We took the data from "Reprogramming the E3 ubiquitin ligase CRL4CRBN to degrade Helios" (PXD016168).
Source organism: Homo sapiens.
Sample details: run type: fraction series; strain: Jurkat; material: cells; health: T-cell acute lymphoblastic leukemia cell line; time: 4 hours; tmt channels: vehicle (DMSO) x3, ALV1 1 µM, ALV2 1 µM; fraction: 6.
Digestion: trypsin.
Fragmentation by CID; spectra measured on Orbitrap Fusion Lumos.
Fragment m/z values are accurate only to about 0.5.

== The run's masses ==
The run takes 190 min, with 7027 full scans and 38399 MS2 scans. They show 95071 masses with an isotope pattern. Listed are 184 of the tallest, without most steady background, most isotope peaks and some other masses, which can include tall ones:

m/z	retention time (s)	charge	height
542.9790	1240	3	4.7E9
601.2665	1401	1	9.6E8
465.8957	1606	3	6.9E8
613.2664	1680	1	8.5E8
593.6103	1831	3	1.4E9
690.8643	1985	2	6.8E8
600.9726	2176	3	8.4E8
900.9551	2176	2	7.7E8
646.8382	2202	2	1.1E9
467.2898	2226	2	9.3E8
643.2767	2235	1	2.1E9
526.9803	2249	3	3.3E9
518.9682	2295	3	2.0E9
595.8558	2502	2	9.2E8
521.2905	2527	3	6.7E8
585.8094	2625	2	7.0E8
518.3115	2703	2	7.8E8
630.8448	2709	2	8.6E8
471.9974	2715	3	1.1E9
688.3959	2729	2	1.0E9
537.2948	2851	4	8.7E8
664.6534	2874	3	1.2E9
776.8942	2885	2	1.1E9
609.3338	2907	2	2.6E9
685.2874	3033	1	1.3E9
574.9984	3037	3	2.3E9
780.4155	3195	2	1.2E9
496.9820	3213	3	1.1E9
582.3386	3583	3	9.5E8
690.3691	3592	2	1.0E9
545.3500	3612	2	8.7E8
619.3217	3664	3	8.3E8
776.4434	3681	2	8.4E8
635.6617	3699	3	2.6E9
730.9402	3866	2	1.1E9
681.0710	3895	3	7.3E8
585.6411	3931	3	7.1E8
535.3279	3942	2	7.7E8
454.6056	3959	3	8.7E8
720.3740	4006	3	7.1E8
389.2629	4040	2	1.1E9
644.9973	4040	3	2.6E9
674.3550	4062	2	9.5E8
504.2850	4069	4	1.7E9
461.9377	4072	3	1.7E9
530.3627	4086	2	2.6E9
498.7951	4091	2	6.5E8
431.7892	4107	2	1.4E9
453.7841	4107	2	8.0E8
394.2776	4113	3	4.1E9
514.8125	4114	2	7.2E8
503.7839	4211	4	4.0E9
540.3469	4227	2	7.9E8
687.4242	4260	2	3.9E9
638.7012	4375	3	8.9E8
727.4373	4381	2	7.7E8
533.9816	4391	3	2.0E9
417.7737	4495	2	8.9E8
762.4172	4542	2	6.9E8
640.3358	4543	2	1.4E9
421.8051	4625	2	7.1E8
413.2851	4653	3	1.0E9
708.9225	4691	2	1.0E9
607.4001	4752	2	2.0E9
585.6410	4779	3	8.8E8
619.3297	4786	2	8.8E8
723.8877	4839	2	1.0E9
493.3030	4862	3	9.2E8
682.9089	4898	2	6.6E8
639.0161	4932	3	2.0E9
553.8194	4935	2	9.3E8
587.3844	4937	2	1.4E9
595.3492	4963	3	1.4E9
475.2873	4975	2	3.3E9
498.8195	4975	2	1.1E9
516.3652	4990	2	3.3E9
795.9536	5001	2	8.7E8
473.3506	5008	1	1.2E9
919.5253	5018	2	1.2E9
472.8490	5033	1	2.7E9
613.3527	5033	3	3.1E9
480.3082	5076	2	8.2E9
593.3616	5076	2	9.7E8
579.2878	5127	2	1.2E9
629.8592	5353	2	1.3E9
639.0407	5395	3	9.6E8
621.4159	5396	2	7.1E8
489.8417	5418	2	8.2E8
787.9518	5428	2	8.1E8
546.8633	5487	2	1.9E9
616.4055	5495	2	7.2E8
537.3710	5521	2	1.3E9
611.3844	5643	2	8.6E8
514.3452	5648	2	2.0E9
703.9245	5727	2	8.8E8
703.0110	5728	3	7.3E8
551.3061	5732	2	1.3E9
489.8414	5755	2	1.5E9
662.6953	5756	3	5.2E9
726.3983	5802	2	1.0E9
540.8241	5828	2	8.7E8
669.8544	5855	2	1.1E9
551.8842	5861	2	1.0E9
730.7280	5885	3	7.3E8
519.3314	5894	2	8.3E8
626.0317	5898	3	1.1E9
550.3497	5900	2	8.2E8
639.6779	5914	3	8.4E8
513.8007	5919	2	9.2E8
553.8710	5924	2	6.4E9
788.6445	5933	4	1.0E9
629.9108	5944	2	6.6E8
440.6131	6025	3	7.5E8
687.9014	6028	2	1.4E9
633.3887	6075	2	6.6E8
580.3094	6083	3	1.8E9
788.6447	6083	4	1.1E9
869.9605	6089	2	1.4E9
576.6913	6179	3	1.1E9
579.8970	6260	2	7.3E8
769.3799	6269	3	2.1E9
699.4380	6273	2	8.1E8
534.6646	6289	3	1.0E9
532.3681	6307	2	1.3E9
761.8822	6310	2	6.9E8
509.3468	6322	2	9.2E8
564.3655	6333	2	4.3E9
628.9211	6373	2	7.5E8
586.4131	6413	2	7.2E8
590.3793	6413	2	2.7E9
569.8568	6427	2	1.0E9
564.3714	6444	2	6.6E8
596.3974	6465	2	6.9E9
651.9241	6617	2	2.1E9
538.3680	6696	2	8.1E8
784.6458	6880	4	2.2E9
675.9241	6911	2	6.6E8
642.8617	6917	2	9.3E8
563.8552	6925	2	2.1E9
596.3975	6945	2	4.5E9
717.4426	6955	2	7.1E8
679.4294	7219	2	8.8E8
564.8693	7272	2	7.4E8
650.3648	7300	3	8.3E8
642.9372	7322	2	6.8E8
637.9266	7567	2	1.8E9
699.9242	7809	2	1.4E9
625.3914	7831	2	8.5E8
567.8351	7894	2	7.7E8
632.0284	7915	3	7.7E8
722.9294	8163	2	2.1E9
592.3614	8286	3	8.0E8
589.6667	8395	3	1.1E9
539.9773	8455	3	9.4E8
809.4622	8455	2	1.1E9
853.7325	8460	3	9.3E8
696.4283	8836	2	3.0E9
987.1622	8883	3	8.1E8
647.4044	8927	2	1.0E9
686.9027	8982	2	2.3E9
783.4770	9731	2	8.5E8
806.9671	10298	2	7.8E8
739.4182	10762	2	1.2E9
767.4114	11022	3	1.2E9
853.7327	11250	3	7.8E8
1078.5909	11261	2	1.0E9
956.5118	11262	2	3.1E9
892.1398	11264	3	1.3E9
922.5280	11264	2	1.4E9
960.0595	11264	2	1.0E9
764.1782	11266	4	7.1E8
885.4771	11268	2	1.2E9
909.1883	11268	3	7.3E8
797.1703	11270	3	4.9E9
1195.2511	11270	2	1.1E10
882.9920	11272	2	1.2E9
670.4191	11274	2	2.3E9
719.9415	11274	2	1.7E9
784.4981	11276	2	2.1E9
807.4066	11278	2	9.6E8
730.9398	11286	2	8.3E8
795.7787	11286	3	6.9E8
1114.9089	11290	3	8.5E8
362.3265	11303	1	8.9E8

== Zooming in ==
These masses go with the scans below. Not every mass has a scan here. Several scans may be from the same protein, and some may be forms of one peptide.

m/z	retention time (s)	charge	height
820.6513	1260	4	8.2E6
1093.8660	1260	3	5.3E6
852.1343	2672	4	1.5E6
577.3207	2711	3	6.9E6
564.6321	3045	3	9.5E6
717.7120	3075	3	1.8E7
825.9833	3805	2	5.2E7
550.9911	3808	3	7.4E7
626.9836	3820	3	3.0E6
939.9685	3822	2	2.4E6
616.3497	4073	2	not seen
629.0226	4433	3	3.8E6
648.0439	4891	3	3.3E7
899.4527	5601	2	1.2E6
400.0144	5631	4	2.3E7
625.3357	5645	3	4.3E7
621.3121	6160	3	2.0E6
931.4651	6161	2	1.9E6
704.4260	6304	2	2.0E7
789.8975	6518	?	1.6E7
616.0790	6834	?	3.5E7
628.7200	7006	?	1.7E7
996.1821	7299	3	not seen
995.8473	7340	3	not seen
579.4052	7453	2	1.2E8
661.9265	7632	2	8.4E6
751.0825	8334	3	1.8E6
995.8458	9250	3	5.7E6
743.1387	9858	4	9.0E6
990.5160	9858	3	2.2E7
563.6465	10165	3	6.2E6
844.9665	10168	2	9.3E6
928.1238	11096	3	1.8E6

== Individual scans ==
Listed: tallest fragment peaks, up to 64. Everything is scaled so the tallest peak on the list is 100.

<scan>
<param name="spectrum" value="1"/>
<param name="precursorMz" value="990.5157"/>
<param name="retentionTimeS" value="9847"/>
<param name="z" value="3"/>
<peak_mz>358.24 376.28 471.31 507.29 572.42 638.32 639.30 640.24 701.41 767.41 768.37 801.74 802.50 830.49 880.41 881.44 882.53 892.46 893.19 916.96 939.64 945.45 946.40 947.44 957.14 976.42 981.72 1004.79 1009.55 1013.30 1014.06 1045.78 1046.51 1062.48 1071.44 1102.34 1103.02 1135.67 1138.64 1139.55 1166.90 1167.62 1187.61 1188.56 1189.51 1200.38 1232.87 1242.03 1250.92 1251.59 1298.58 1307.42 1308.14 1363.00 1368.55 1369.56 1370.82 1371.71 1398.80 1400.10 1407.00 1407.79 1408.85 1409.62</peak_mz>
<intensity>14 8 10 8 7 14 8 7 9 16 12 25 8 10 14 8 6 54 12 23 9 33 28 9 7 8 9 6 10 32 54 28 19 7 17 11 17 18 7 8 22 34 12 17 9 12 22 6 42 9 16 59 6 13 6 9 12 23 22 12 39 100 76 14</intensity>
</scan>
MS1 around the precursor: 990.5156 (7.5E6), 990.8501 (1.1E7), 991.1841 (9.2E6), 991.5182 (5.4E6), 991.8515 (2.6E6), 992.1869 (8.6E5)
Sequence: (+229.16)-QITEEDLEGK(+229.16)TEEEIEMMK(+229.16)
Estimated probability: 0.99
Protein: U4/U6.U5 small nuclear ribonucleoprotein 27 kDa protein (SNRNP27, Q8WVK2)
Marked peaks: b1 at 358.24, y1 at 376.28, b2 at 471.31, y2 at 507.29, b3 at 572.42, y3 at 638.32, b4 at 701.41, y4 at 767.41, b10^2 at 801.74, b5 at 830.49, y5 at 880.41, y5 M+1 at 881.44, y11^2 at 892.46, b12^2 at 916.96, b6 at 945.45, y6 at 1009.55, y13^2 at 1013.30, b14^2 at 1045.78, b15^2 at 1102.34, y7 at 1138.64, b16^2 at 1166.90, b8 at 1187.61, y9 at 1368.55

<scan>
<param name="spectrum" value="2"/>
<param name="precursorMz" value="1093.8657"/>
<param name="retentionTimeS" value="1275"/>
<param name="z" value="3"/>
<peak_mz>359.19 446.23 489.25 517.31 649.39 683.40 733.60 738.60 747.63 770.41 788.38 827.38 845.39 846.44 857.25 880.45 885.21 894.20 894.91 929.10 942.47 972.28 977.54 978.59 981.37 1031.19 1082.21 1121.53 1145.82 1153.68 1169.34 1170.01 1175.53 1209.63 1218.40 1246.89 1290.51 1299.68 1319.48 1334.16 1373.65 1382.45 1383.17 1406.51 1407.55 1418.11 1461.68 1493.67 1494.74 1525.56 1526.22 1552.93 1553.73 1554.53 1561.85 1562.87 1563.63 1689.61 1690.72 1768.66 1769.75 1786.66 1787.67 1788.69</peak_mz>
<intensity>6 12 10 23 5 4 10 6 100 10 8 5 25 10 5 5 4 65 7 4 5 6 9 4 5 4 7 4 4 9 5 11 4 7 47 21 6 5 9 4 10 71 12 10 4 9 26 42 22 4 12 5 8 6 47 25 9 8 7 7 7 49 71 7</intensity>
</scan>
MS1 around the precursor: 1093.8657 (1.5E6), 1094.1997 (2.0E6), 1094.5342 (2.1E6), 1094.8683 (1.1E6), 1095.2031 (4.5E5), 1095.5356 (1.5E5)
Sequence: (+229.16)-ESAPSSGPPPK(+229.16)PPVSSGSGSSSSSSSC(+57.02)SSR
Estimated probability: 0.99
Protein: Splicing factor, arginine/serine-rich 19 (SCAF1, Q9H7N4)
Marked peaks: b1 at 359.19, b2 at 446.23, a3 at 489.25, b3 at 517.31, y16^2 or b11^2 at 747.63, y7 or b6-18 at 770.41, b6 at 788.38, b7-18 at 827.38, b7 or y18^2 at 845.39, y8 at 857.25, y19^2 or b14^2 at 894.20, b8 at 942.47, b16^2 at 981.37, y10 at 1031.19, y22^2 at 1170.01, y12 at 1175.53, y23^2 at 1218.40, y24^2 or b23-18^2 at 1246.89, y14 at 1319.48, y27-17^2 or y27-18^2 at 1373.65, y27^2 at 1382.45, y15 at 1406.51, y15 M+1 at 1407.55, y28^2 at 1418.11, y29^2 at 1461.68, y16 or b11 at 1493.67, b29^2 at 1553.73, y18 at 1689.61, y18 M+1 at 1690.72, y19-18 at 1768.66, y19 at 1786.66

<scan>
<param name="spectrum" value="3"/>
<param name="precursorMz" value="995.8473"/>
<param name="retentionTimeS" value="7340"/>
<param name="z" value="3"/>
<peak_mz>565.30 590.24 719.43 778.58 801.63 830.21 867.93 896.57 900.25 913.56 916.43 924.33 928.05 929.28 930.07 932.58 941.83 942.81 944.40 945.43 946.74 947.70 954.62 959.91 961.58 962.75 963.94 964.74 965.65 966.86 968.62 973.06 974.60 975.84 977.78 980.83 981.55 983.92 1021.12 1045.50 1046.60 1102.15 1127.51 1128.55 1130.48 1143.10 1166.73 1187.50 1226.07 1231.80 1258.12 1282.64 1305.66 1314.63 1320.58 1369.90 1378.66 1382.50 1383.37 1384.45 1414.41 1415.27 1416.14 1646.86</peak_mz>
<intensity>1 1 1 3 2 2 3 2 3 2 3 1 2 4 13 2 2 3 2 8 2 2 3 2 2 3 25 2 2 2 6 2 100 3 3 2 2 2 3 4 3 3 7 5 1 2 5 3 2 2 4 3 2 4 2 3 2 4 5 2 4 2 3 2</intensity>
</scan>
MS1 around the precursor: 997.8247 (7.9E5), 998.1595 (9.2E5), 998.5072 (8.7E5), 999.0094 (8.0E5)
Relative to scan 1, the neutral mass is about 15.99 Da heavier. The peaks in common include that scan's b6, b8, b10^2, b14^2, b15^2 and b16^2. Moved by the same mass, divided by the ion's charge: that scan's y11^2 to 900.25, y13^2 to 1021.12.
Sequence: (+229.16)-QITEEDLEGK(+229.16)TEEEIEMM(+15.99)K(+229.16)
Estimated probability: 0.50
Close rivals: (+229.16)-QITEEDLEGK(+229.16)TEEEIEM(+15.99)MK(+229.16), probability 0.40
Too few site-determining ions to place the modification firmly.
Protein: U4/U6.U5 small nuclear ribonucleoprotein 27 kDa protein (SNRNP27, Q8WVK2)
Marked peaks for the leading candidate: b10^2 at 801.63, y11^2 at 900.25, b12^2 at 916.43, b6 at 945.43, y13^2 at 1021.12, b14^2 at 1045.50, b15^2 at 1102.15, b16^2 at 1166.73, b8 at 1187.50, y17^2 at 1258.12, y18^2 at 1314.63

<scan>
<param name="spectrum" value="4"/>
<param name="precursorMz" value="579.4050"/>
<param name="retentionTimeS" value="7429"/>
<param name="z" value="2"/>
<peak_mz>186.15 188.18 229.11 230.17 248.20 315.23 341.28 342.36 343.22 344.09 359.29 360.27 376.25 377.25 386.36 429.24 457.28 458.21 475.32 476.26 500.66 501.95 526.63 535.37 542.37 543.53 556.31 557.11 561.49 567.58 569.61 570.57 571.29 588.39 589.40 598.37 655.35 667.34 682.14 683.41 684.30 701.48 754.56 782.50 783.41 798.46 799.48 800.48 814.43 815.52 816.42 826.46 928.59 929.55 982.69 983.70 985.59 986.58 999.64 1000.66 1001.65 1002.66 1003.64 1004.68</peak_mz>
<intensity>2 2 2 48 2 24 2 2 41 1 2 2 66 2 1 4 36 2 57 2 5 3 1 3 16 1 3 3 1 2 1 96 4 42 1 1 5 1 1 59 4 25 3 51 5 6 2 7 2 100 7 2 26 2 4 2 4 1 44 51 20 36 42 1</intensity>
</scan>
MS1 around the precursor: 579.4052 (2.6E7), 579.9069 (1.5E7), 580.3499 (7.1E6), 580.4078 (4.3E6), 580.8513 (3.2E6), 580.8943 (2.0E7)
Sequence: (+229.16)-LAGVLVK(+229.16)
Estimated probability: 0.65
Protein: Acyl-CoA synthetase short-chain family member 3, mitochondrial (ACSS3, Q9H6R3), if the peptide is right
Marked peaks: a1 at 315.23, b1 at 343.22, y1 at 376.25, y1 M+1 at 377.25, y2-18 at 457.28, y2 at 475.32, y2 M+1 at 476.26, a4 at 542.37, parent-18^2 at 570.57, y3-17 at 571.29, y3 at 588.39, y3 M+1 at 589.40, a5 at 655.35, b5 at 683.41, b5 M+1 at 684.30, a6 at 754.56, b6 at 782.50, b6 M+1 at 783.41, y6-17 at 798.46, y6-17 M+1 at 799.48, y6 at 815.52, y6 M+1 at 816.42

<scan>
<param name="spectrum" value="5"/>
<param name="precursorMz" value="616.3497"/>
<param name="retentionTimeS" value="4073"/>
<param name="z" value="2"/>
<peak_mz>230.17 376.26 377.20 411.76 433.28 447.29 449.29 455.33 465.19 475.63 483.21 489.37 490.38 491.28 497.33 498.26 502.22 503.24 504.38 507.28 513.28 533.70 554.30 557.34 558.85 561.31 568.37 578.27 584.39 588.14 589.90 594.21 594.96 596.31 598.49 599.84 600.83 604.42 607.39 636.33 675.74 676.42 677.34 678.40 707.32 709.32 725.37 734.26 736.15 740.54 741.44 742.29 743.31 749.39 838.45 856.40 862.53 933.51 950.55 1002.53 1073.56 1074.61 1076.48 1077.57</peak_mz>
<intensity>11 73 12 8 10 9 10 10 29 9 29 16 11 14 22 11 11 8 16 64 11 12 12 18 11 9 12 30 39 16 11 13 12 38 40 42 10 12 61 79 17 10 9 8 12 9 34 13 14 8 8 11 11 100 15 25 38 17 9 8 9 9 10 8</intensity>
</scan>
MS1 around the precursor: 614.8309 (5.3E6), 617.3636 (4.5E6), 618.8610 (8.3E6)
Sequence: GPGSAILEMK(+229.16)
Estimated probability: 0.99
Protein: Vacuolar protein sorting-associated protein 41 homolog (VPS41, P49754)
Marked peaks: y1 at 376.26, y1 M+1 at 377.20, b6-18 at 465.19, b6 at 483.21, y2-18 at 489.37, y2 at 507.28, a7 at 568.37, b7-18 at 578.27, b7 at 596.31, parent-18^2 at 607.39, y3 at 636.33, b8-18 at 707.32, b8 at 725.37, y4 at 749.39, b9-18 at 838.45, b9 at 856.40, y5 at 862.53, y6 at 933.51, y7-18 at 1002.53, y8 at 1077.57

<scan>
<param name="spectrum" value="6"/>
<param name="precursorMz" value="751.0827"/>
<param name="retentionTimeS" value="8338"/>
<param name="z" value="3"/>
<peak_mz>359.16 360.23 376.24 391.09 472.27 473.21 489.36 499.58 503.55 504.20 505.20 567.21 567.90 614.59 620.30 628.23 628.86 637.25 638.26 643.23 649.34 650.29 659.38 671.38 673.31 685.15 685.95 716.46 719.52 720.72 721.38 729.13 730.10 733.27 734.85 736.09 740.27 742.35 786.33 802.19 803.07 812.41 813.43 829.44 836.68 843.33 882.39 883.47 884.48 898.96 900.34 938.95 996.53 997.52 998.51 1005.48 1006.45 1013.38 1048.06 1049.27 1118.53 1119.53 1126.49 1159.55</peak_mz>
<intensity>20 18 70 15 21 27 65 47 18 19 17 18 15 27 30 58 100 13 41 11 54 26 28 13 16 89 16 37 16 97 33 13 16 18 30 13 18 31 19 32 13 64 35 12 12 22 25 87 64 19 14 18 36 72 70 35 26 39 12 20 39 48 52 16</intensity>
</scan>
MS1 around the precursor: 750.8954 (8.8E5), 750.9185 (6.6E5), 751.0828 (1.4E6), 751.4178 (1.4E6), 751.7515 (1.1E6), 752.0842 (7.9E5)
Sequence: (+229.16)-YGAQINELHLAYC(+57.02)LK(+229.16)
Estimated probability: 0.99
Protein: Ankyrin repeat and SOCS box protein 3 (ASB3, Q9Y575)
Marked peaks: y1 at 376.24, y2-17 at 472.27, y2 at 489.36, b7^2 at 503.55, y7^2 at 567.21, b9^2 at 628.23, y3 or b4 at 649.34, b10^2 at 685.15, b11^2 at 720.72, y11^2 or b12^2 at 802.19, y4 at 812.41, y4 M+1 at 813.43, b13^2 at 882.39, y5 at 883.47, y5 M+1 at 884.48, b14^2 at 938.95, y6 at 996.53, b7 at 1005.48, b7 M+1 at 1006.45, b8 at 1118.53

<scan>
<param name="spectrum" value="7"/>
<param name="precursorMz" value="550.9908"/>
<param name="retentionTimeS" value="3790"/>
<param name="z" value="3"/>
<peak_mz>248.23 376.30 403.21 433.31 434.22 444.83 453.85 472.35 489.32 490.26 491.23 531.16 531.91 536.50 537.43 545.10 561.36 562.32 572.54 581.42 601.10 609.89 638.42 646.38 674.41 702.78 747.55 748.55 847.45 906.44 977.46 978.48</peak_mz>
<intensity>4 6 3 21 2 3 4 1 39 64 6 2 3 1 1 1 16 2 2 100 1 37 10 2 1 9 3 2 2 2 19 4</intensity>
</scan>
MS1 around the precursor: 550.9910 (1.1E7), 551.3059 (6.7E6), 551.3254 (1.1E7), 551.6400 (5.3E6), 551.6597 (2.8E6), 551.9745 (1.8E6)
Sequence: (+229.16)-QLNGTYAIAGGK(+229.16)
Estimated probability: 0.99
Protein: Tyrosine-protein kinase ZAP-70 (ZAP70, P43403)
Marked peaks: y1 at 376.30, y2 at 433.31, y2 M+1 at 434.22, b6-18^2 at 444.83, b6^2 at 453.85, b7^2 at 489.32, y3 at 490.26, y3 M+1 at 491.23, y4 at 561.36, y4 M+1 at 562.32, b9^2 at 581.42, b10^2 at 609.89, b11^2 or y11-18^2 at 638.42, y5 at 674.41, b6 at 906.44, b7 at 977.46, b7 M+1 at 978.48

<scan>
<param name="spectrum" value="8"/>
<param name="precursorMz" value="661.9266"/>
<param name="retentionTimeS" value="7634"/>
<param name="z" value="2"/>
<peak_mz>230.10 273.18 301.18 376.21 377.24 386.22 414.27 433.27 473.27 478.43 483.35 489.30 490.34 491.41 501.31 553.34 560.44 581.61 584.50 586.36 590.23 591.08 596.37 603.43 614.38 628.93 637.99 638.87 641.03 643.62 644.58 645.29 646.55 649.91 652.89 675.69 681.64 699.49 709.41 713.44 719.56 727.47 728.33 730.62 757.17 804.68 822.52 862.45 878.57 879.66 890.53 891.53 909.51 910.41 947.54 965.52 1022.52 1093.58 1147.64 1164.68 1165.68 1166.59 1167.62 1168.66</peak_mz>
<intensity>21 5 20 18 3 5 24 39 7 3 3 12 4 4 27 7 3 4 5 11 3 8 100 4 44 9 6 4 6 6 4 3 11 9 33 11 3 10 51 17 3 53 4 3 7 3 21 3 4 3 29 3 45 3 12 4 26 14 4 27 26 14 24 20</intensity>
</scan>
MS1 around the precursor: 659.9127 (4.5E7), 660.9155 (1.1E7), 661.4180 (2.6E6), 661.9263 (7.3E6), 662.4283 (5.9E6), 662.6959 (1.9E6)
Sequence: (+229.16)-ALSLIYGK(+229.16)
Estimated probability: 0.99
Protein: Tyrosine-protein kinase ZAP-70 (ZAP70, P43403)
Marked peaks: a1 at 273.18, b1 at 301.18, y1 at 376.21, y1 M+1 at 377.24, a2 at 386.22, b2 at 414.27, y2 at 433.27, a3 at 473.27, b3-18 at 483.35, b3 at 501.31, a4 at 586.36, y3 at 596.37, b4 at 614.38, parent-18^2 at 652.89, a5 at 699.49, y4 at 709.41, b5 at 727.47, b5 M+1 at 728.33, y5 at 822.52, b6 at 890.53, y6 at 909.51, y6 M+1 at 910.41, b7 at 947.54, y7 at 1022.52

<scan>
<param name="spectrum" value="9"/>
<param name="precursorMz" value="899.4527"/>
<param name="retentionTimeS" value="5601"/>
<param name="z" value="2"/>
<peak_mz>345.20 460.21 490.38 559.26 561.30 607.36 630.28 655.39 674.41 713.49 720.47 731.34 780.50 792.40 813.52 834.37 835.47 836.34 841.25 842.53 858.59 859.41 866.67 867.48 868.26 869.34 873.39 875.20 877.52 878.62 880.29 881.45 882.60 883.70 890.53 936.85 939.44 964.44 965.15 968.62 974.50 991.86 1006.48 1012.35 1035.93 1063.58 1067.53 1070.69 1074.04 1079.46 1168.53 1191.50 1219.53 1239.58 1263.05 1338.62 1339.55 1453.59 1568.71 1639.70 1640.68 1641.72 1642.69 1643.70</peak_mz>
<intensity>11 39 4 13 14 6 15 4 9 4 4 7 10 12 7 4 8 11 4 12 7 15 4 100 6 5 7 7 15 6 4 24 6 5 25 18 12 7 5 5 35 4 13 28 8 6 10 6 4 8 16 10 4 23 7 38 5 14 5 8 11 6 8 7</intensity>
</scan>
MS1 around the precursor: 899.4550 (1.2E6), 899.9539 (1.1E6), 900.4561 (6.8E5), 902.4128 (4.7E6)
Sequence: (+229.16)-DDVATQFGQMTLSR
Estimated probability: 0.99
Protein: cAMP-regulated phosphoprotein 21 (ARPP21, Q9UBL0)
Marked peaks: b1 at 345.20, b2 at 460.21, b3 at 559.26, y5 at 607.36, b4 at 630.28, b5 at 731.34, y7 at 792.40, b6-18 at 841.25, b6 at 859.41, parent-18^2 at 890.53, y8 at 939.44, b7 at 1006.48, b8 at 1063.58, y9 at 1067.53, y10 at 1168.53, b9 at 1191.50, y11 at 1239.58, y12 at 1338.62, y12 M+1 at 1339.55, y13 at 1453.59

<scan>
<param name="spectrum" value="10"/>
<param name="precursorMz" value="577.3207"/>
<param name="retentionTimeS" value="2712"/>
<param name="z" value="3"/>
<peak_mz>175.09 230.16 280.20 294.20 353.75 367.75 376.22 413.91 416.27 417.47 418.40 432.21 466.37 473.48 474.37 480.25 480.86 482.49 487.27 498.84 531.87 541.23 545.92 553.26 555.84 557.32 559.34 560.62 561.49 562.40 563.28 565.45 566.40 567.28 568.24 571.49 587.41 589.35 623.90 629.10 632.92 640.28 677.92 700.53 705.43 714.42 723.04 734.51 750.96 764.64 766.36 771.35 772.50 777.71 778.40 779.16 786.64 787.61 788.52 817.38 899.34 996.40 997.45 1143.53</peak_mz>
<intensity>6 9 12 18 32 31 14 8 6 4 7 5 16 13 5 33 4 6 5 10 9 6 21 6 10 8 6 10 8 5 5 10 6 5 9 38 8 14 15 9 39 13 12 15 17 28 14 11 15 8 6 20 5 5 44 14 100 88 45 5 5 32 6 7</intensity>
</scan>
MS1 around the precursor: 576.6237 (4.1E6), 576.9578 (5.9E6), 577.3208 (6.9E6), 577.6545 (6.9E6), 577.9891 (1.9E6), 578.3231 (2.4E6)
Sequence: (+229.16)-K(+229.16)FPQMSSYQR
Estimated probability: 0.99
Protein: cAMP-regulated phosphoprotein 21 (ARPP21, Q9UBL0)
Marked peaks: y1 at 175.09, b1^2 at 294.20, b2^2 at 367.75, b3^2 at 416.27, y3 at 466.37, b4^2 at 480.25, y8^2 at 498.84, b5^2 at 545.92, y4 at 553.26, a1 at 559.34, y9-18^2 at 563.28, parent-18^3 at 571.49, b1 at 587.41, b6^2 at 589.35, b7-18^2 at 623.90, b7^2 at 632.92, y5 at 640.28, b8-18^2 at 705.43, b8^2 at 714.42, b2 at 734.51, y6 at 771.35, y6 M+1 at 772.50, b9^2 at 778.40, y7 at 899.34, y8 at 996.40, y8 M+1 at 997.45, y9 at 1143.53

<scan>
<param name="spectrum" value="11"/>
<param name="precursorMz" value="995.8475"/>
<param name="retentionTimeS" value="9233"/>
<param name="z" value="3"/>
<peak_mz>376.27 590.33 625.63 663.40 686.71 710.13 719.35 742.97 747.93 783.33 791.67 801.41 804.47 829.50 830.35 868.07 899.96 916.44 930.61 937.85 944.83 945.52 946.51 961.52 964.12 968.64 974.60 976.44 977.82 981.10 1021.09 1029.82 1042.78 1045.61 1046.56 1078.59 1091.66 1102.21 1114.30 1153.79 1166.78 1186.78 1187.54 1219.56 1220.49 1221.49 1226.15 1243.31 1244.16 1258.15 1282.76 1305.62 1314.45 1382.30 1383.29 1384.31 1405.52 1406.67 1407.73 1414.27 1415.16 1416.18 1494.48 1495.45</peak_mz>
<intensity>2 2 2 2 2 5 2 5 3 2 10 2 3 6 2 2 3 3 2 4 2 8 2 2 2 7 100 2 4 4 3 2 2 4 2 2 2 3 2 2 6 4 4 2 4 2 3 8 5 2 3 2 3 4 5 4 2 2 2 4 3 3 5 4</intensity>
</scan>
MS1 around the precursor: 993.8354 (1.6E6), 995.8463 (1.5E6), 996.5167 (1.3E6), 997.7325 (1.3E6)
Compared with scan 1, this peptide measures about 16.00 Da heavier. Recurring here: that scan's b6, b14^2 and b15^2. Moved by the same mass, divided by the ion's charge: scan 1's y11^2 to 899.96, y13^2 to 1021.09.
Sequence: (+229.16)-QITEEDLEGK(+229.16)TEEEIEMM(+15.99)K(+229.16)
Estimated probability: 0.50
Close rivals: (+229.16)-QITEEDLEGK(+229.16)TEEEIEM(+15.99)MK(+229.16), probability 0.45
Too few site-determining ions to place the modification firmly.
Protein: U4/U6.U5 small nuclear ribonucleoprotein 27 kDa protein (SNRNP27, Q8WVK2)
Marked peaks for the leading candidate: y11^2 at 899.96, b12^2 at 916.44, b6 at 945.52, b6 M+1 at 946.51, b13^2 at 981.10, y13^2 at 1021.09, b14^2 at 1045.61, b15^2 at 1102.21, y17^2 at 1258.15, y18^2 at 1314.45

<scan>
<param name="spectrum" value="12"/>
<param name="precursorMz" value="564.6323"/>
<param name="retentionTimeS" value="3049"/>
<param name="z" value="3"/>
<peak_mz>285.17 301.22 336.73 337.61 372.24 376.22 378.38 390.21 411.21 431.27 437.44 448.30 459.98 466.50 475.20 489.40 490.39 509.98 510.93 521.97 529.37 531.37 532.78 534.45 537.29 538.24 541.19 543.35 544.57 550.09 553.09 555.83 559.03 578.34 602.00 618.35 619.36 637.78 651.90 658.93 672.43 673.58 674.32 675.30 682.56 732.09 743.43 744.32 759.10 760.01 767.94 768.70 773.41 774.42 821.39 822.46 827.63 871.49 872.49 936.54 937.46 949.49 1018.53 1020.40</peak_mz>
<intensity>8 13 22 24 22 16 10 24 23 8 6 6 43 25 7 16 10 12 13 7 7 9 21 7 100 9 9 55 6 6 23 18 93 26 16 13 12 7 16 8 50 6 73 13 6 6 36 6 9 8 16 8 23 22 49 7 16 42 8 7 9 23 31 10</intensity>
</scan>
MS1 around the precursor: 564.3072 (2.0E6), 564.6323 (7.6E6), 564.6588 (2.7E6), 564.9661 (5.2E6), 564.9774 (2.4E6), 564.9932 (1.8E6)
Sequence: (+229.16)-NSQLAQFHFTNR
Estimated probability: 0.99
Protein: Prostate tumor-overexpressed gene 1 protein (PTOV1, Q86YD1)
Marked peaks: y3-18 or b5^2 at 372.24, y3 at 390.21, y6^2 at 411.21, b2 at 431.27, y7^2 at 475.20, b7^2 at 509.98, y8^2 at 510.93, a3 at 531.37, y4 at 537.29, y4 M+1 at 538.24, parent-18^3 at 559.03, b8^2 at 578.34, b9^2 at 651.90, b4 at 672.43, b4 M+1 at 673.58, y5 at 674.32, y5 M+1 at 675.30, b5 at 743.43, b5 M+1 at 744.32, y6 at 821.39, y6 M+1 at 822.46, b6 at 871.49, b6 M+1 at 872.49, y7 at 949.49, b7 at 1018.53, y8 at 1020.40

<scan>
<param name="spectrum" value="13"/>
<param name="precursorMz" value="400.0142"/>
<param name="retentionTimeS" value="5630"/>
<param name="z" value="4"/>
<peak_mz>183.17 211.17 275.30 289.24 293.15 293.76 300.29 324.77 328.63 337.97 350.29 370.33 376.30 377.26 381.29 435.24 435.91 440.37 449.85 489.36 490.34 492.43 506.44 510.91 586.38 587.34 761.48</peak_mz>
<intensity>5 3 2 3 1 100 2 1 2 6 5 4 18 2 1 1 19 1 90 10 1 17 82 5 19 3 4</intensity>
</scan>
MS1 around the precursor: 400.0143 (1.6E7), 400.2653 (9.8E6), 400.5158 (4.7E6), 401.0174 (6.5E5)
Sequence: (+229.16)-LPHALHIPLK(+229.16)
Estimated probability: 0.99
Protein: Adenylyltransferase and sulfurtransferase MOCS3 (MOCS3, O95396)
Marked peaks: b3^2 at 289.24, y3^2 at 293.76, b6^3 at 300.29, b7^3 at 337.97, y4^2 at 350.29, b8^3 at 370.33, y1 at 376.30, y1 M+1 at 377.26, b6^2 at 449.85, y2 at 489.36, y2 M+1 at 490.34, b7^2 at 506.44, y7^2 at 510.91, y3 at 586.38, y3 M+1 at 587.34, b5 at 761.48

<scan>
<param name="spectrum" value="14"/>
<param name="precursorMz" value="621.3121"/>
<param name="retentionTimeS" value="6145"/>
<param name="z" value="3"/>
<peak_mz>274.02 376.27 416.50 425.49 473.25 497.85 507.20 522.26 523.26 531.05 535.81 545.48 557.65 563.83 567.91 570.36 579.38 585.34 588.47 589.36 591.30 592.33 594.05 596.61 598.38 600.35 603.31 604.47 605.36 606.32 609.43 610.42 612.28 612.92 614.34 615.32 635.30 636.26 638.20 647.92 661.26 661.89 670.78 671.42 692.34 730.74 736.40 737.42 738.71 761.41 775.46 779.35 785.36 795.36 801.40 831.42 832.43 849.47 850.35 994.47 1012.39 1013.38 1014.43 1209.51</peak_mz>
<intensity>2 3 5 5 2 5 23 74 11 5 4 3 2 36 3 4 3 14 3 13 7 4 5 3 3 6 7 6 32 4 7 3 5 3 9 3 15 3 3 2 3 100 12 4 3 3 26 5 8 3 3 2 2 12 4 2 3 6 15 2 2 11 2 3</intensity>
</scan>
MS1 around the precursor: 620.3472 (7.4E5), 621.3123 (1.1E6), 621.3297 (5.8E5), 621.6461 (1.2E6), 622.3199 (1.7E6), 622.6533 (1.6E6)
Sequence: (+229.16)-M(+15.99)EDASAYLTLPSYR
Estimated probability: 0.99
Protein: Dedicator of cytokinesis protein 2 (DOCK2, Q92608)
Marked peaks: b7^2 or y8^2 at 507.20, y4 at 522.26, y4 M+1 at 523.26, b8^2 at 563.83, b3-18 at 603.31, b9-18^2 at 605.36, b9^2 at 614.34, y5 at 635.30, y5 M+1 at 636.26, b10-18^2 at 661.89, b10^2 at 670.78, b4 at 692.34, y6 at 736.40, y6 M+1 at 737.42, b5-18 at 761.41, b5 at 779.35, y7-18 at 831.42, y7 at 849.47, b6 at 850.35, b7 at 1013.38, b7 M+1 at 1014.43, b9-18 at 1209.51

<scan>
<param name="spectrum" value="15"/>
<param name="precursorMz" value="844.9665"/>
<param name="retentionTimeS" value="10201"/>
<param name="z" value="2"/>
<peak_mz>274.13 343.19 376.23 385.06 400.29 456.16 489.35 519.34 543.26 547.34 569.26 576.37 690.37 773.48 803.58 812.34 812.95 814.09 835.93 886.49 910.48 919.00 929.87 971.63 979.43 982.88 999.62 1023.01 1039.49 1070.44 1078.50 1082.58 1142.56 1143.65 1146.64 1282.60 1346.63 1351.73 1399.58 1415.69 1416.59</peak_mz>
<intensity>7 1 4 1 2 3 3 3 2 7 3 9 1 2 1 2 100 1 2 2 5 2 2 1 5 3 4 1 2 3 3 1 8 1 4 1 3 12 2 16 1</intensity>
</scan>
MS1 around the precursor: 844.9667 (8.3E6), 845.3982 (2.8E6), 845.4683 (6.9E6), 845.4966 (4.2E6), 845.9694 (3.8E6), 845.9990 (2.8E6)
Sequence: (+229.16)-LGFPEIIM(+15.99)PGDVR
Estimated probability: 0.99
Protein: Dedicator of cytokinesis protein 2 (DOCK2, Q92608)
Marked peaks: y2 at 274.13, b2 at 400.29, a3 at 519.34, y5 at 543.26, b3 at 547.34, b5 at 773.48, b6 at 886.49, b7 at 999.62, y10 at 1142.56, y10 M+1 at 1143.65, b8 at 1146.64, y12 at 1346.63, b11 at 1415.69, b11 M+1 at 1416.59

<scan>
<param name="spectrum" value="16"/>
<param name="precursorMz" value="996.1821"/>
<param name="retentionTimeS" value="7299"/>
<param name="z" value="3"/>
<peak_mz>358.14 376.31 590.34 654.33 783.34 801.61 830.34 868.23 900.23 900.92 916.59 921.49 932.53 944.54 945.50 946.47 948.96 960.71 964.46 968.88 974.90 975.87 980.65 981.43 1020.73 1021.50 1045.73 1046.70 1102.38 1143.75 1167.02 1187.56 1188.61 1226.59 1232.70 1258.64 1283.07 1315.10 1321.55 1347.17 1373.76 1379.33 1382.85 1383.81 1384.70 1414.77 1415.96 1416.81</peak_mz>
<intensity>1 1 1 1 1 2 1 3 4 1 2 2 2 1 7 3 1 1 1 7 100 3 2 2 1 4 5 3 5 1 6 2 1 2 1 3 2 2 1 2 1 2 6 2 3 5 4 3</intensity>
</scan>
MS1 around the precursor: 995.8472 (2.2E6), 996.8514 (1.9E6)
Sequence: (+229.16)-QITEEDLEGK(+229.16)TEEEIEMM(+15.99)K(+229.16) at M+1
Estimated probability: 0.55
Close rivals: (+229.16)-QITEEDLEGK(+229.16)TEEEIEM(+15.99)MK(+229.16) at M+1, probability 0.45
Too few site-determining ions to place the modification firmly.
Protein: U4/U6.U5 small nuclear ribonucleoprotein 27 kDa protein (SNRNP27, Q8WVK2)
Marked peaks for the leading candidate: y11^2 at 900.23, b12^2 at 916.59, b6 at 945.50, b6 M+1 at 946.47, y13^2 at 1021.50, b14^2 at 1045.73, b15^2 at 1102.38, b9-18 at 1226.59, y9 at 1384.70

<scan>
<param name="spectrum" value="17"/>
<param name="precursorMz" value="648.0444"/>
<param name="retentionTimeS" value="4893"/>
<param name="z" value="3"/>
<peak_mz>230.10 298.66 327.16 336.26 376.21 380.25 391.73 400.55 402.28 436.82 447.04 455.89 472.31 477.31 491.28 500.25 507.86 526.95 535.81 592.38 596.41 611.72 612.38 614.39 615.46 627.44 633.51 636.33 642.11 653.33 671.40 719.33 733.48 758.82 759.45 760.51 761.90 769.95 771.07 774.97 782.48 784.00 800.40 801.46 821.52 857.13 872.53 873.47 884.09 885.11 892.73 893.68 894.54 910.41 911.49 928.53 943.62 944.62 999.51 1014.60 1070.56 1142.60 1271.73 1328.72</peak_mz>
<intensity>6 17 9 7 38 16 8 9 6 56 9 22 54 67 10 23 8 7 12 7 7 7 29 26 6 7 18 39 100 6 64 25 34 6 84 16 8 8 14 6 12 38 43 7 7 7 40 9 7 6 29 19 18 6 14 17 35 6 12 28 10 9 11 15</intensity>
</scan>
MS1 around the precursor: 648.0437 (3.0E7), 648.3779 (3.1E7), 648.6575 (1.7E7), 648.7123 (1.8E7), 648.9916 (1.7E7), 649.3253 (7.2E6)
Sequence: (+229.16)-ATPLFIAAQEGHTK(+229.16)
Estimated probability: 0.99
Protein: Ankyrin repeat and SOCS box protein 3 (ASB3, Q9Y575)
Marked peaks: y4^2 at 336.26, y1 at 376.21, b5^2 at 380.25, b2 at 402.28, b6^2 at 436.82, b7^2 at 472.31, y2 at 477.31, y7-18^2 at 491.28, y7^2 at 500.25, b8^2 at 507.86, y8-18^2 at 526.95, y8^2 at 535.81, y9^2 at 592.38, y3-18 at 596.41, b4 at 612.38, y3 at 614.39, y3 M+1 at 615.46, b10-18^2 at 627.44, b10^2 at 636.33, parent-18^3 at 642.11, y4-18 at 653.33, y4 at 671.40, b12^2 at 733.48, b5 at 759.45, b5 M+1 at 760.51, y12-18^2 at 761.90, y12^2 at 771.07, b13-18^2 at 774.97, y5-18 at 782.48, b13^2 at 784.00, y5 at 800.40, y5 M+1 at 801.46, y13^2 at 821.52, b6 at 872.53, b6 M+1 at 873.47, y6-18 at 910.41, y6-17 at 911.49, y6 at 928.53, b7 at 943.62, b7 M+1 at 944.62, y7 at 999.51, b8 at 1014.60, y8 at 1070.56, b9 at 1142.60, b10 at 1271.73, b11 at 1328.72

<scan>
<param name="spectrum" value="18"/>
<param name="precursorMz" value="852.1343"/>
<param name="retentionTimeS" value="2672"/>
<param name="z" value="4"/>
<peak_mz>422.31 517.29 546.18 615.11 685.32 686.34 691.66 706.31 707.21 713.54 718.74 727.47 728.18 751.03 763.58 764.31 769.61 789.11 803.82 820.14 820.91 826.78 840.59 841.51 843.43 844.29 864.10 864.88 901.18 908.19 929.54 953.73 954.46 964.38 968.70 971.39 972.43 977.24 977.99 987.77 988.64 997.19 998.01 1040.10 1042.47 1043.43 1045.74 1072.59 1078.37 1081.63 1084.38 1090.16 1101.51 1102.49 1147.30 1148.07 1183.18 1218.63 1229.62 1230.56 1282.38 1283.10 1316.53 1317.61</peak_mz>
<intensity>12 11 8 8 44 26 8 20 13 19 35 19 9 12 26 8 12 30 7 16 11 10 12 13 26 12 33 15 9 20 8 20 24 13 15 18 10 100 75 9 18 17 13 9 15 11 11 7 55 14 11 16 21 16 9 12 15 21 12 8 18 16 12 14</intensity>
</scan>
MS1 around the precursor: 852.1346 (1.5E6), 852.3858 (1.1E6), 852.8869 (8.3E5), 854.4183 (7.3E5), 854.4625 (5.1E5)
Sequence: (+229.16)-EGTPAPFGDQSHPEPESWNAAQHC(+57.02)QQDR
Estimated probability: 0.99
Protein: Extracellular matrix protein 1 (ECM1, Q16610)
Marked peaks: y6^2 at 422.31, b3 at 517.29, y4 at 546.18, b5 at 685.32, b5 M+1 at 686.34, y5 at 706.31, b12^2 at 727.47, y12^2 at 751.03, b6-18 at 764.31, b14^2 at 840.59, y6 at 843.43, y6 M+1 at 844.29, y14^2 at 864.10, b7 at 929.54, y7 at 971.39, y7 M+1 at 972.43, y16^2 at 977.24, y8 at 1042.47, y8 M+1 at 1043.43, y17^2 at 1045.74, b18^2 at 1090.16, b9 at 1101.51, b9 M+1 at 1102.49, b19^2 at 1147.30, b10 at 1229.62, b10 M+1 at 1230.56, b22^2 at 1282.38, b11 at 1316.53

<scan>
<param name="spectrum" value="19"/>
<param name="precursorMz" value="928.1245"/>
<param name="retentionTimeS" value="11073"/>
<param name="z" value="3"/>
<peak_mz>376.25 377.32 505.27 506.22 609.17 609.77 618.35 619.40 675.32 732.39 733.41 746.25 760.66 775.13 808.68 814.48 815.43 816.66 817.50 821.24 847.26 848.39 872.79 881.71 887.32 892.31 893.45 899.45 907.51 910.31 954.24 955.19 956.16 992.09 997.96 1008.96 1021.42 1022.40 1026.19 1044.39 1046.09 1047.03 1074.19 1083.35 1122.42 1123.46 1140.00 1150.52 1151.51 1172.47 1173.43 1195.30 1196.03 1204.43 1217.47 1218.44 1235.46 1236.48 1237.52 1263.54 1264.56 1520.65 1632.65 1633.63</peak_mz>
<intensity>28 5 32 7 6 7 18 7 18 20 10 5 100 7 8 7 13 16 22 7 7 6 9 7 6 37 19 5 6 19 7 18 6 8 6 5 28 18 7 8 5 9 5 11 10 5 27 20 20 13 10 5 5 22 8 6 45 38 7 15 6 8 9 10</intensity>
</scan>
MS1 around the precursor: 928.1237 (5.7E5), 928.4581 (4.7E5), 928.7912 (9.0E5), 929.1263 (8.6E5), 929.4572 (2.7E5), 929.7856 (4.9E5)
Sequence: (+229.16)-M(+15.99)AEDEAETIGNLIEEC(+57.02)GGLEK(+229.16)
Estimated probability: 0.99
Protein: Importin subunit alpha-3 (KPNA4, O00629)
Marked peaks: y1 at 376.25, y1 M+1 at 377.32, y2 at 505.27, y2 M+1 at 506.22, y3 at 618.35, y3 M+1 at 619.40, y4 at 675.32, y5 at 732.39, y5 M+1 at 733.41, b12^2 at 760.66, b13^2 at 816.66, b5 at 821.24, b6 at 892.31, b6 M+1 at 893.45, y7 or b7 at 1021.42, b16^2 at 1026.19, b18^2 at 1083.35, b8 at 1122.42, b8 M+1 at 1123.46, b19^2 at 1140.00, y8 at 1150.52, b20^2 at 1204.43, b9-18 at 1217.47, b9-18 M+1 at 1218.44, b9 at 1235.46, b9 M+1 at 1236.48, y9 at 1263.54, y9 M+1 at 1264.56, b13 at 1632.65, b13 M+1 at 1633.63

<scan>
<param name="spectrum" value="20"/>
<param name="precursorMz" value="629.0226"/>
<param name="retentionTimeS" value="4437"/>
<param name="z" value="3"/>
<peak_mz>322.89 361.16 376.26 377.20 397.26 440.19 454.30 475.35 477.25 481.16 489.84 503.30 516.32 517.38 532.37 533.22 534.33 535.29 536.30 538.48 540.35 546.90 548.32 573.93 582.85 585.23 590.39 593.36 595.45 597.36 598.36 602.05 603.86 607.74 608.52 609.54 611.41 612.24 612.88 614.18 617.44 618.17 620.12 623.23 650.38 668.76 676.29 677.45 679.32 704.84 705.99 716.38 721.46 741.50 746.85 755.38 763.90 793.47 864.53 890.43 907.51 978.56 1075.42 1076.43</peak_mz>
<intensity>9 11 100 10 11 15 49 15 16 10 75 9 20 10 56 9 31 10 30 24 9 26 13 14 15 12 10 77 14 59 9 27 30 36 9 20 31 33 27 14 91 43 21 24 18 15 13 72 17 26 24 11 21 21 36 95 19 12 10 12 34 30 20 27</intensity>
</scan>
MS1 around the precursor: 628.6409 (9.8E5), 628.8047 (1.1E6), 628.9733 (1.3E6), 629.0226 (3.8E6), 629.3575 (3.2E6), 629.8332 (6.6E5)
Sequence: (+229.16)-GHLIAWANNM(+15.99)GVK(+229.16)
Estimated probability: 0.99
Protein: Vacuolar protein sorting-associated protein 41 homolog (VPS41, P49754)
Marked peaks: y1 at 376.26, y1 M+1 at 377.20, y5^2 at 397.26, y6^2 or b6^2 at 454.30, y2 at 475.35, y7^2 or b7^2 at 489.84, y3 at 532.37, y3 M+1 at 533.22, b8^2 at 546.90, y8^2 at 582.85, b9^2 at 603.86, y9^2 at 618.17, parent-18^3 at 623.23, b4 at 650.38, b10^2 at 677.45, y4 at 679.32, b5 at 721.46, b12^2 at 755.38, y5 at 793.47, y6-17 at 890.43, y6 or b6 at 907.51, y7 or b7 at 978.56

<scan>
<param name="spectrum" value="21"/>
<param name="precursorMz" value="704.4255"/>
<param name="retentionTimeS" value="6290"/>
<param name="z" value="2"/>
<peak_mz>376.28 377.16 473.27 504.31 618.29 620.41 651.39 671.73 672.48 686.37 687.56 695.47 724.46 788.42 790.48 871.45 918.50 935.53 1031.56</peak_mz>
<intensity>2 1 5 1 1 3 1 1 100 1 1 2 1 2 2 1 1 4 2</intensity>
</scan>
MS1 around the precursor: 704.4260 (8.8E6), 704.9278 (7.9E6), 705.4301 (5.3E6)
Sequence: (+229.16)-M(+15.99)LQGIFPK(+229.16)
Estimated probability: 0.90
Protein: Dedicator of cytokinesis protein 2 (DOCK2, Q92608)
Marked peaks: y1 at 376.28, y2 at 473.27, b3 at 618.29, y3 at 620.41, b5 at 788.42, b6 at 935.53

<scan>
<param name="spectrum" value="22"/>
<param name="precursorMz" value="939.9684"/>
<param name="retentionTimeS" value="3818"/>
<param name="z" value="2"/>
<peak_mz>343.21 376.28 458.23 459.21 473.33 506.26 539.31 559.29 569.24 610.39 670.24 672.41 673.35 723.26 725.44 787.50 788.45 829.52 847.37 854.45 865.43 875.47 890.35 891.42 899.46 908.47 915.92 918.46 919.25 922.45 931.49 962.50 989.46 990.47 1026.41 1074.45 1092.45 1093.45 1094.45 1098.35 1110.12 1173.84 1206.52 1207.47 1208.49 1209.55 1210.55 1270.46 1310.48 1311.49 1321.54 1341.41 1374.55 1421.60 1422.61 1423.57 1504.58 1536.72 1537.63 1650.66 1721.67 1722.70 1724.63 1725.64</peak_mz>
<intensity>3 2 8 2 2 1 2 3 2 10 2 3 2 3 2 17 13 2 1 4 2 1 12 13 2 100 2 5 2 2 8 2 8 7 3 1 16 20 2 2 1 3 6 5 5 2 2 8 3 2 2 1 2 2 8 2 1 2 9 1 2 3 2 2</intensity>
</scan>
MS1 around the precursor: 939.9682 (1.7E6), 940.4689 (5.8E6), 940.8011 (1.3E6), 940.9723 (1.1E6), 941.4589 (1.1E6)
Sequence: (+229.16)-IDTLN(+0.98)SDGYTPEPAR
Estimated probability: 0.99
Protein: Tyrosine-protein kinase ZAP-70 (ZAP70, P43403)
Marked peaks: b2 at 458.23, b2 M+1 at 459.21, b3 at 559.29, y5 at 569.24, b4 at 672.41, b5 at 787.50, y8 at 890.35, b7 at 989.46, y10-18 at 1074.45, y10 at 1092.45, b10 at 1310.48, b10 M+1 at 1311.49

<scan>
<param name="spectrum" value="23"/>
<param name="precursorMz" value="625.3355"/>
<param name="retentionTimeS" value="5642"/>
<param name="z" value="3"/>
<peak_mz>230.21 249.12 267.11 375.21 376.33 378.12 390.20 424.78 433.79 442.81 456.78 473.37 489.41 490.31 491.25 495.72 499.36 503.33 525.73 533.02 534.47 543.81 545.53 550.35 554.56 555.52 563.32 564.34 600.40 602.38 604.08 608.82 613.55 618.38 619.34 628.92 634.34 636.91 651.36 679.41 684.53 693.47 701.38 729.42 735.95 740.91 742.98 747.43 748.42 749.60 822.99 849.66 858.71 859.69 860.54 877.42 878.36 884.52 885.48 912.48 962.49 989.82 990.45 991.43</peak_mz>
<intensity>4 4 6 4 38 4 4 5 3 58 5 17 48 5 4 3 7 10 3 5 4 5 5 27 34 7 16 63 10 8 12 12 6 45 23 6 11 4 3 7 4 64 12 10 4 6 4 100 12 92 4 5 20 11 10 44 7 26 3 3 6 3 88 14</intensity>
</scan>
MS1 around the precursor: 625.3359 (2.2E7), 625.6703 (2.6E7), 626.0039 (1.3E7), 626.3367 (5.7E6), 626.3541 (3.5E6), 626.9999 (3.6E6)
Sequence: (+229.16)-C(+57.02)LMDQLHEELK(+229.16)
Estimated probability: 0.99
Protein: Ubiquitin carboxyl-terminal hydrolase 20 (USP20, Q9Y2K6)
Marked peaks: y1 at 376.33, b1 at 390.20, y5^2 at 442.81, y2 at 489.41, y6^2 at 499.36, b2 at 503.33, y7^2 at 563.32, b7^2 at 564.34, y3-18 at 600.40, y3 at 618.38, y3 M+1 at 619.34, b8^2 at 628.92, b3 at 634.34, b9^2 at 693.47, y4-18 at 729.42, y10^2 at 742.98, y4 at 747.43, y4 M+1 at 748.42, b5 at 877.42, b5 M+1 at 878.36, y5 at 884.52, y5 M+1 at 885.48, b6 at 990.45, b6 M+1 at 991.43

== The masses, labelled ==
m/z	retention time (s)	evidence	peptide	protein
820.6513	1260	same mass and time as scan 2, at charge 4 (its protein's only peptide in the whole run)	(+229.16)-ESAPSSGPPPK(+229.16)PPVSSGSGSSSSSSSC(+57.02)SSR	SCAF1 (rests on one peptide)
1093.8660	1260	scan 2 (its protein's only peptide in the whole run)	(+229.16)-ESAPSSGPPPK(+229.16)PPVSSGSGSSSSSSSC(+57.02)SSR	SCAF1 (rests on one peptide)
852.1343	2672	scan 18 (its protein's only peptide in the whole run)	(+229.16)-EGTPAPFGDQSHPEPESWNAAQHC(+57.02)QQDR	ECM1 (rests on one peptide)
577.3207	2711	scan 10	(+229.16)-K(+229.16)FPQMSSYQR	ARPP21
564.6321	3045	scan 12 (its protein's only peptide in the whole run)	(+229.16)-NSQLAQFHFTNR	PTOV1 (rests on one peptide)
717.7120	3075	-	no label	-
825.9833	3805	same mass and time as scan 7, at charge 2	(+229.16)-QLNGTYAIAGGK(+229.16)	ZAP70
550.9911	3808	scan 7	(+229.16)-QLNGTYAIAGGK(+229.16)	ZAP70
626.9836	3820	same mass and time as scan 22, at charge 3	(+229.16)-IDTLN(+0.98)SDGYTPEPAR	ZAP70
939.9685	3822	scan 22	(+229.16)-IDTLN(+0.98)SDGYTPEPAR	ZAP70
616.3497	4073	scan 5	GPGSAILEMK(+229.16)	VPS41
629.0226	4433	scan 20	(+229.16)-GHLIAWANNM(+15.99)GVK(+229.16)	VPS41
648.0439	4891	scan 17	(+229.16)-ATPLFIAAQEGHTK(+229.16)	ASB3
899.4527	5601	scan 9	(+229.16)-DDVATQFGQMTLSR	ARPP21
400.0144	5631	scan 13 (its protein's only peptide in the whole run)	(+229.16)-LPHALHIPLK(+229.16)	MOCS3 (rests on one peptide)
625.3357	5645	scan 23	(+229.16)-C(+57.02)LMDQLHEELK(+229.16)	USP20
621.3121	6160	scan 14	(+229.16)-M(+15.99)EDASAYLTLPSYR	DOCK2
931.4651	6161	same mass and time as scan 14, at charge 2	(+229.16)-M(+15.99)EDASAYLTLPSYR	DOCK2
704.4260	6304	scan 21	(+229.16)-M(+15.99)LQGIFPK(+229.16)	DOCK2
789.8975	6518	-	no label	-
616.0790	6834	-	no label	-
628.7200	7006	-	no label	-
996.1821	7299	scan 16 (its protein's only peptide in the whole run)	(+229.16)-QITEEDLEGK(+229.16)TEEEIEMM(+15.99)K(+229.16) at M+1 (site uncertain)	SNRNP27 (rests on one peptide)
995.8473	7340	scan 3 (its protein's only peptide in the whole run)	(+229.16)-QITEEDLEGK(+229.16)TEEEIEMM(+15.99)K(+229.16) (site uncertain)	SNRNP27 (rests on one peptide)
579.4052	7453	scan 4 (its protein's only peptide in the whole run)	(+229.16)-LAGVLVK(+229.16) (uncertain)	ACSS3, if the peptide is right (rests on one peptide)
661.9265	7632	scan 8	(+229.16)-ALSLIYGK(+229.16)	ZAP70
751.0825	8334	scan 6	(+229.16)-YGAQINELHLAYC(+57.02)LK(+229.16)	ASB3
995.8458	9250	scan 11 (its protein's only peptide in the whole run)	(+229.16)-QITEEDLEGK(+229.16)TEEEIEMM(+15.99)K(+229.16) (site uncertain)	SNRNP27 (rests on one peptide)
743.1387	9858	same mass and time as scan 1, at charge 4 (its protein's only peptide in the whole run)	(+229.16)-QITEEDLEGK(+229.16)TEEEIEMMK(+229.16)	SNRNP27 (rests on one peptide)
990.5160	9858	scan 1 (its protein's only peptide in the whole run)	(+229.16)-QITEEDLEGK(+229.16)TEEEIEMMK(+229.16)	SNRNP27 (rests on one peptide)
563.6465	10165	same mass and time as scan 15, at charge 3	(+229.16)-LGFPEIIM(+15.99)PGDVR	DOCK2
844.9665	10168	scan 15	(+229.16)-LGFPEIIM(+15.99)PGDVR	DOCK2
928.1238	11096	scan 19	(+229.16)-M(+15.99)AEDEAETIGNLIEEC(+57.02)GGLEK(+229.16)	KPNA4

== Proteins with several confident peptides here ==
- Scans 5 and 20: 2 peptides of Vacuolar protein sorting-associated protein 41 homolog (VPS41, P49754). These scans cover residues 181-193 and 844-853 of its 854 residues.
- Scans 6 and 17: 2 peptides of Ankyrin repeat and SOCS box protein 3 (ASB3, Q9Y575). These scans cover residues 213-226 and 340-354 of its 518 residues.
- Scans 7, 8 and 22: 3 peptides of Tyrosine-protein kinase ZAP-70 (ZAP70, P43403). These scans cover residues 64-75, 199-206 and 284-298 of its 619 residues.
- Scans 9 and 10: 2 peptides of cAMP-regulated phosphoprotein 21 (ARPP21, Q9UBL0). These scans cover residues 187-196 and 550-563 of its 812 residues.
- Scans 14, 15 and 21: 3 peptides of Dedicator of cytokinesis protein 2 (DOCK2, Q92608). These scans cover residues 54-61, 411-423 and 559-572 of its 1830 residues.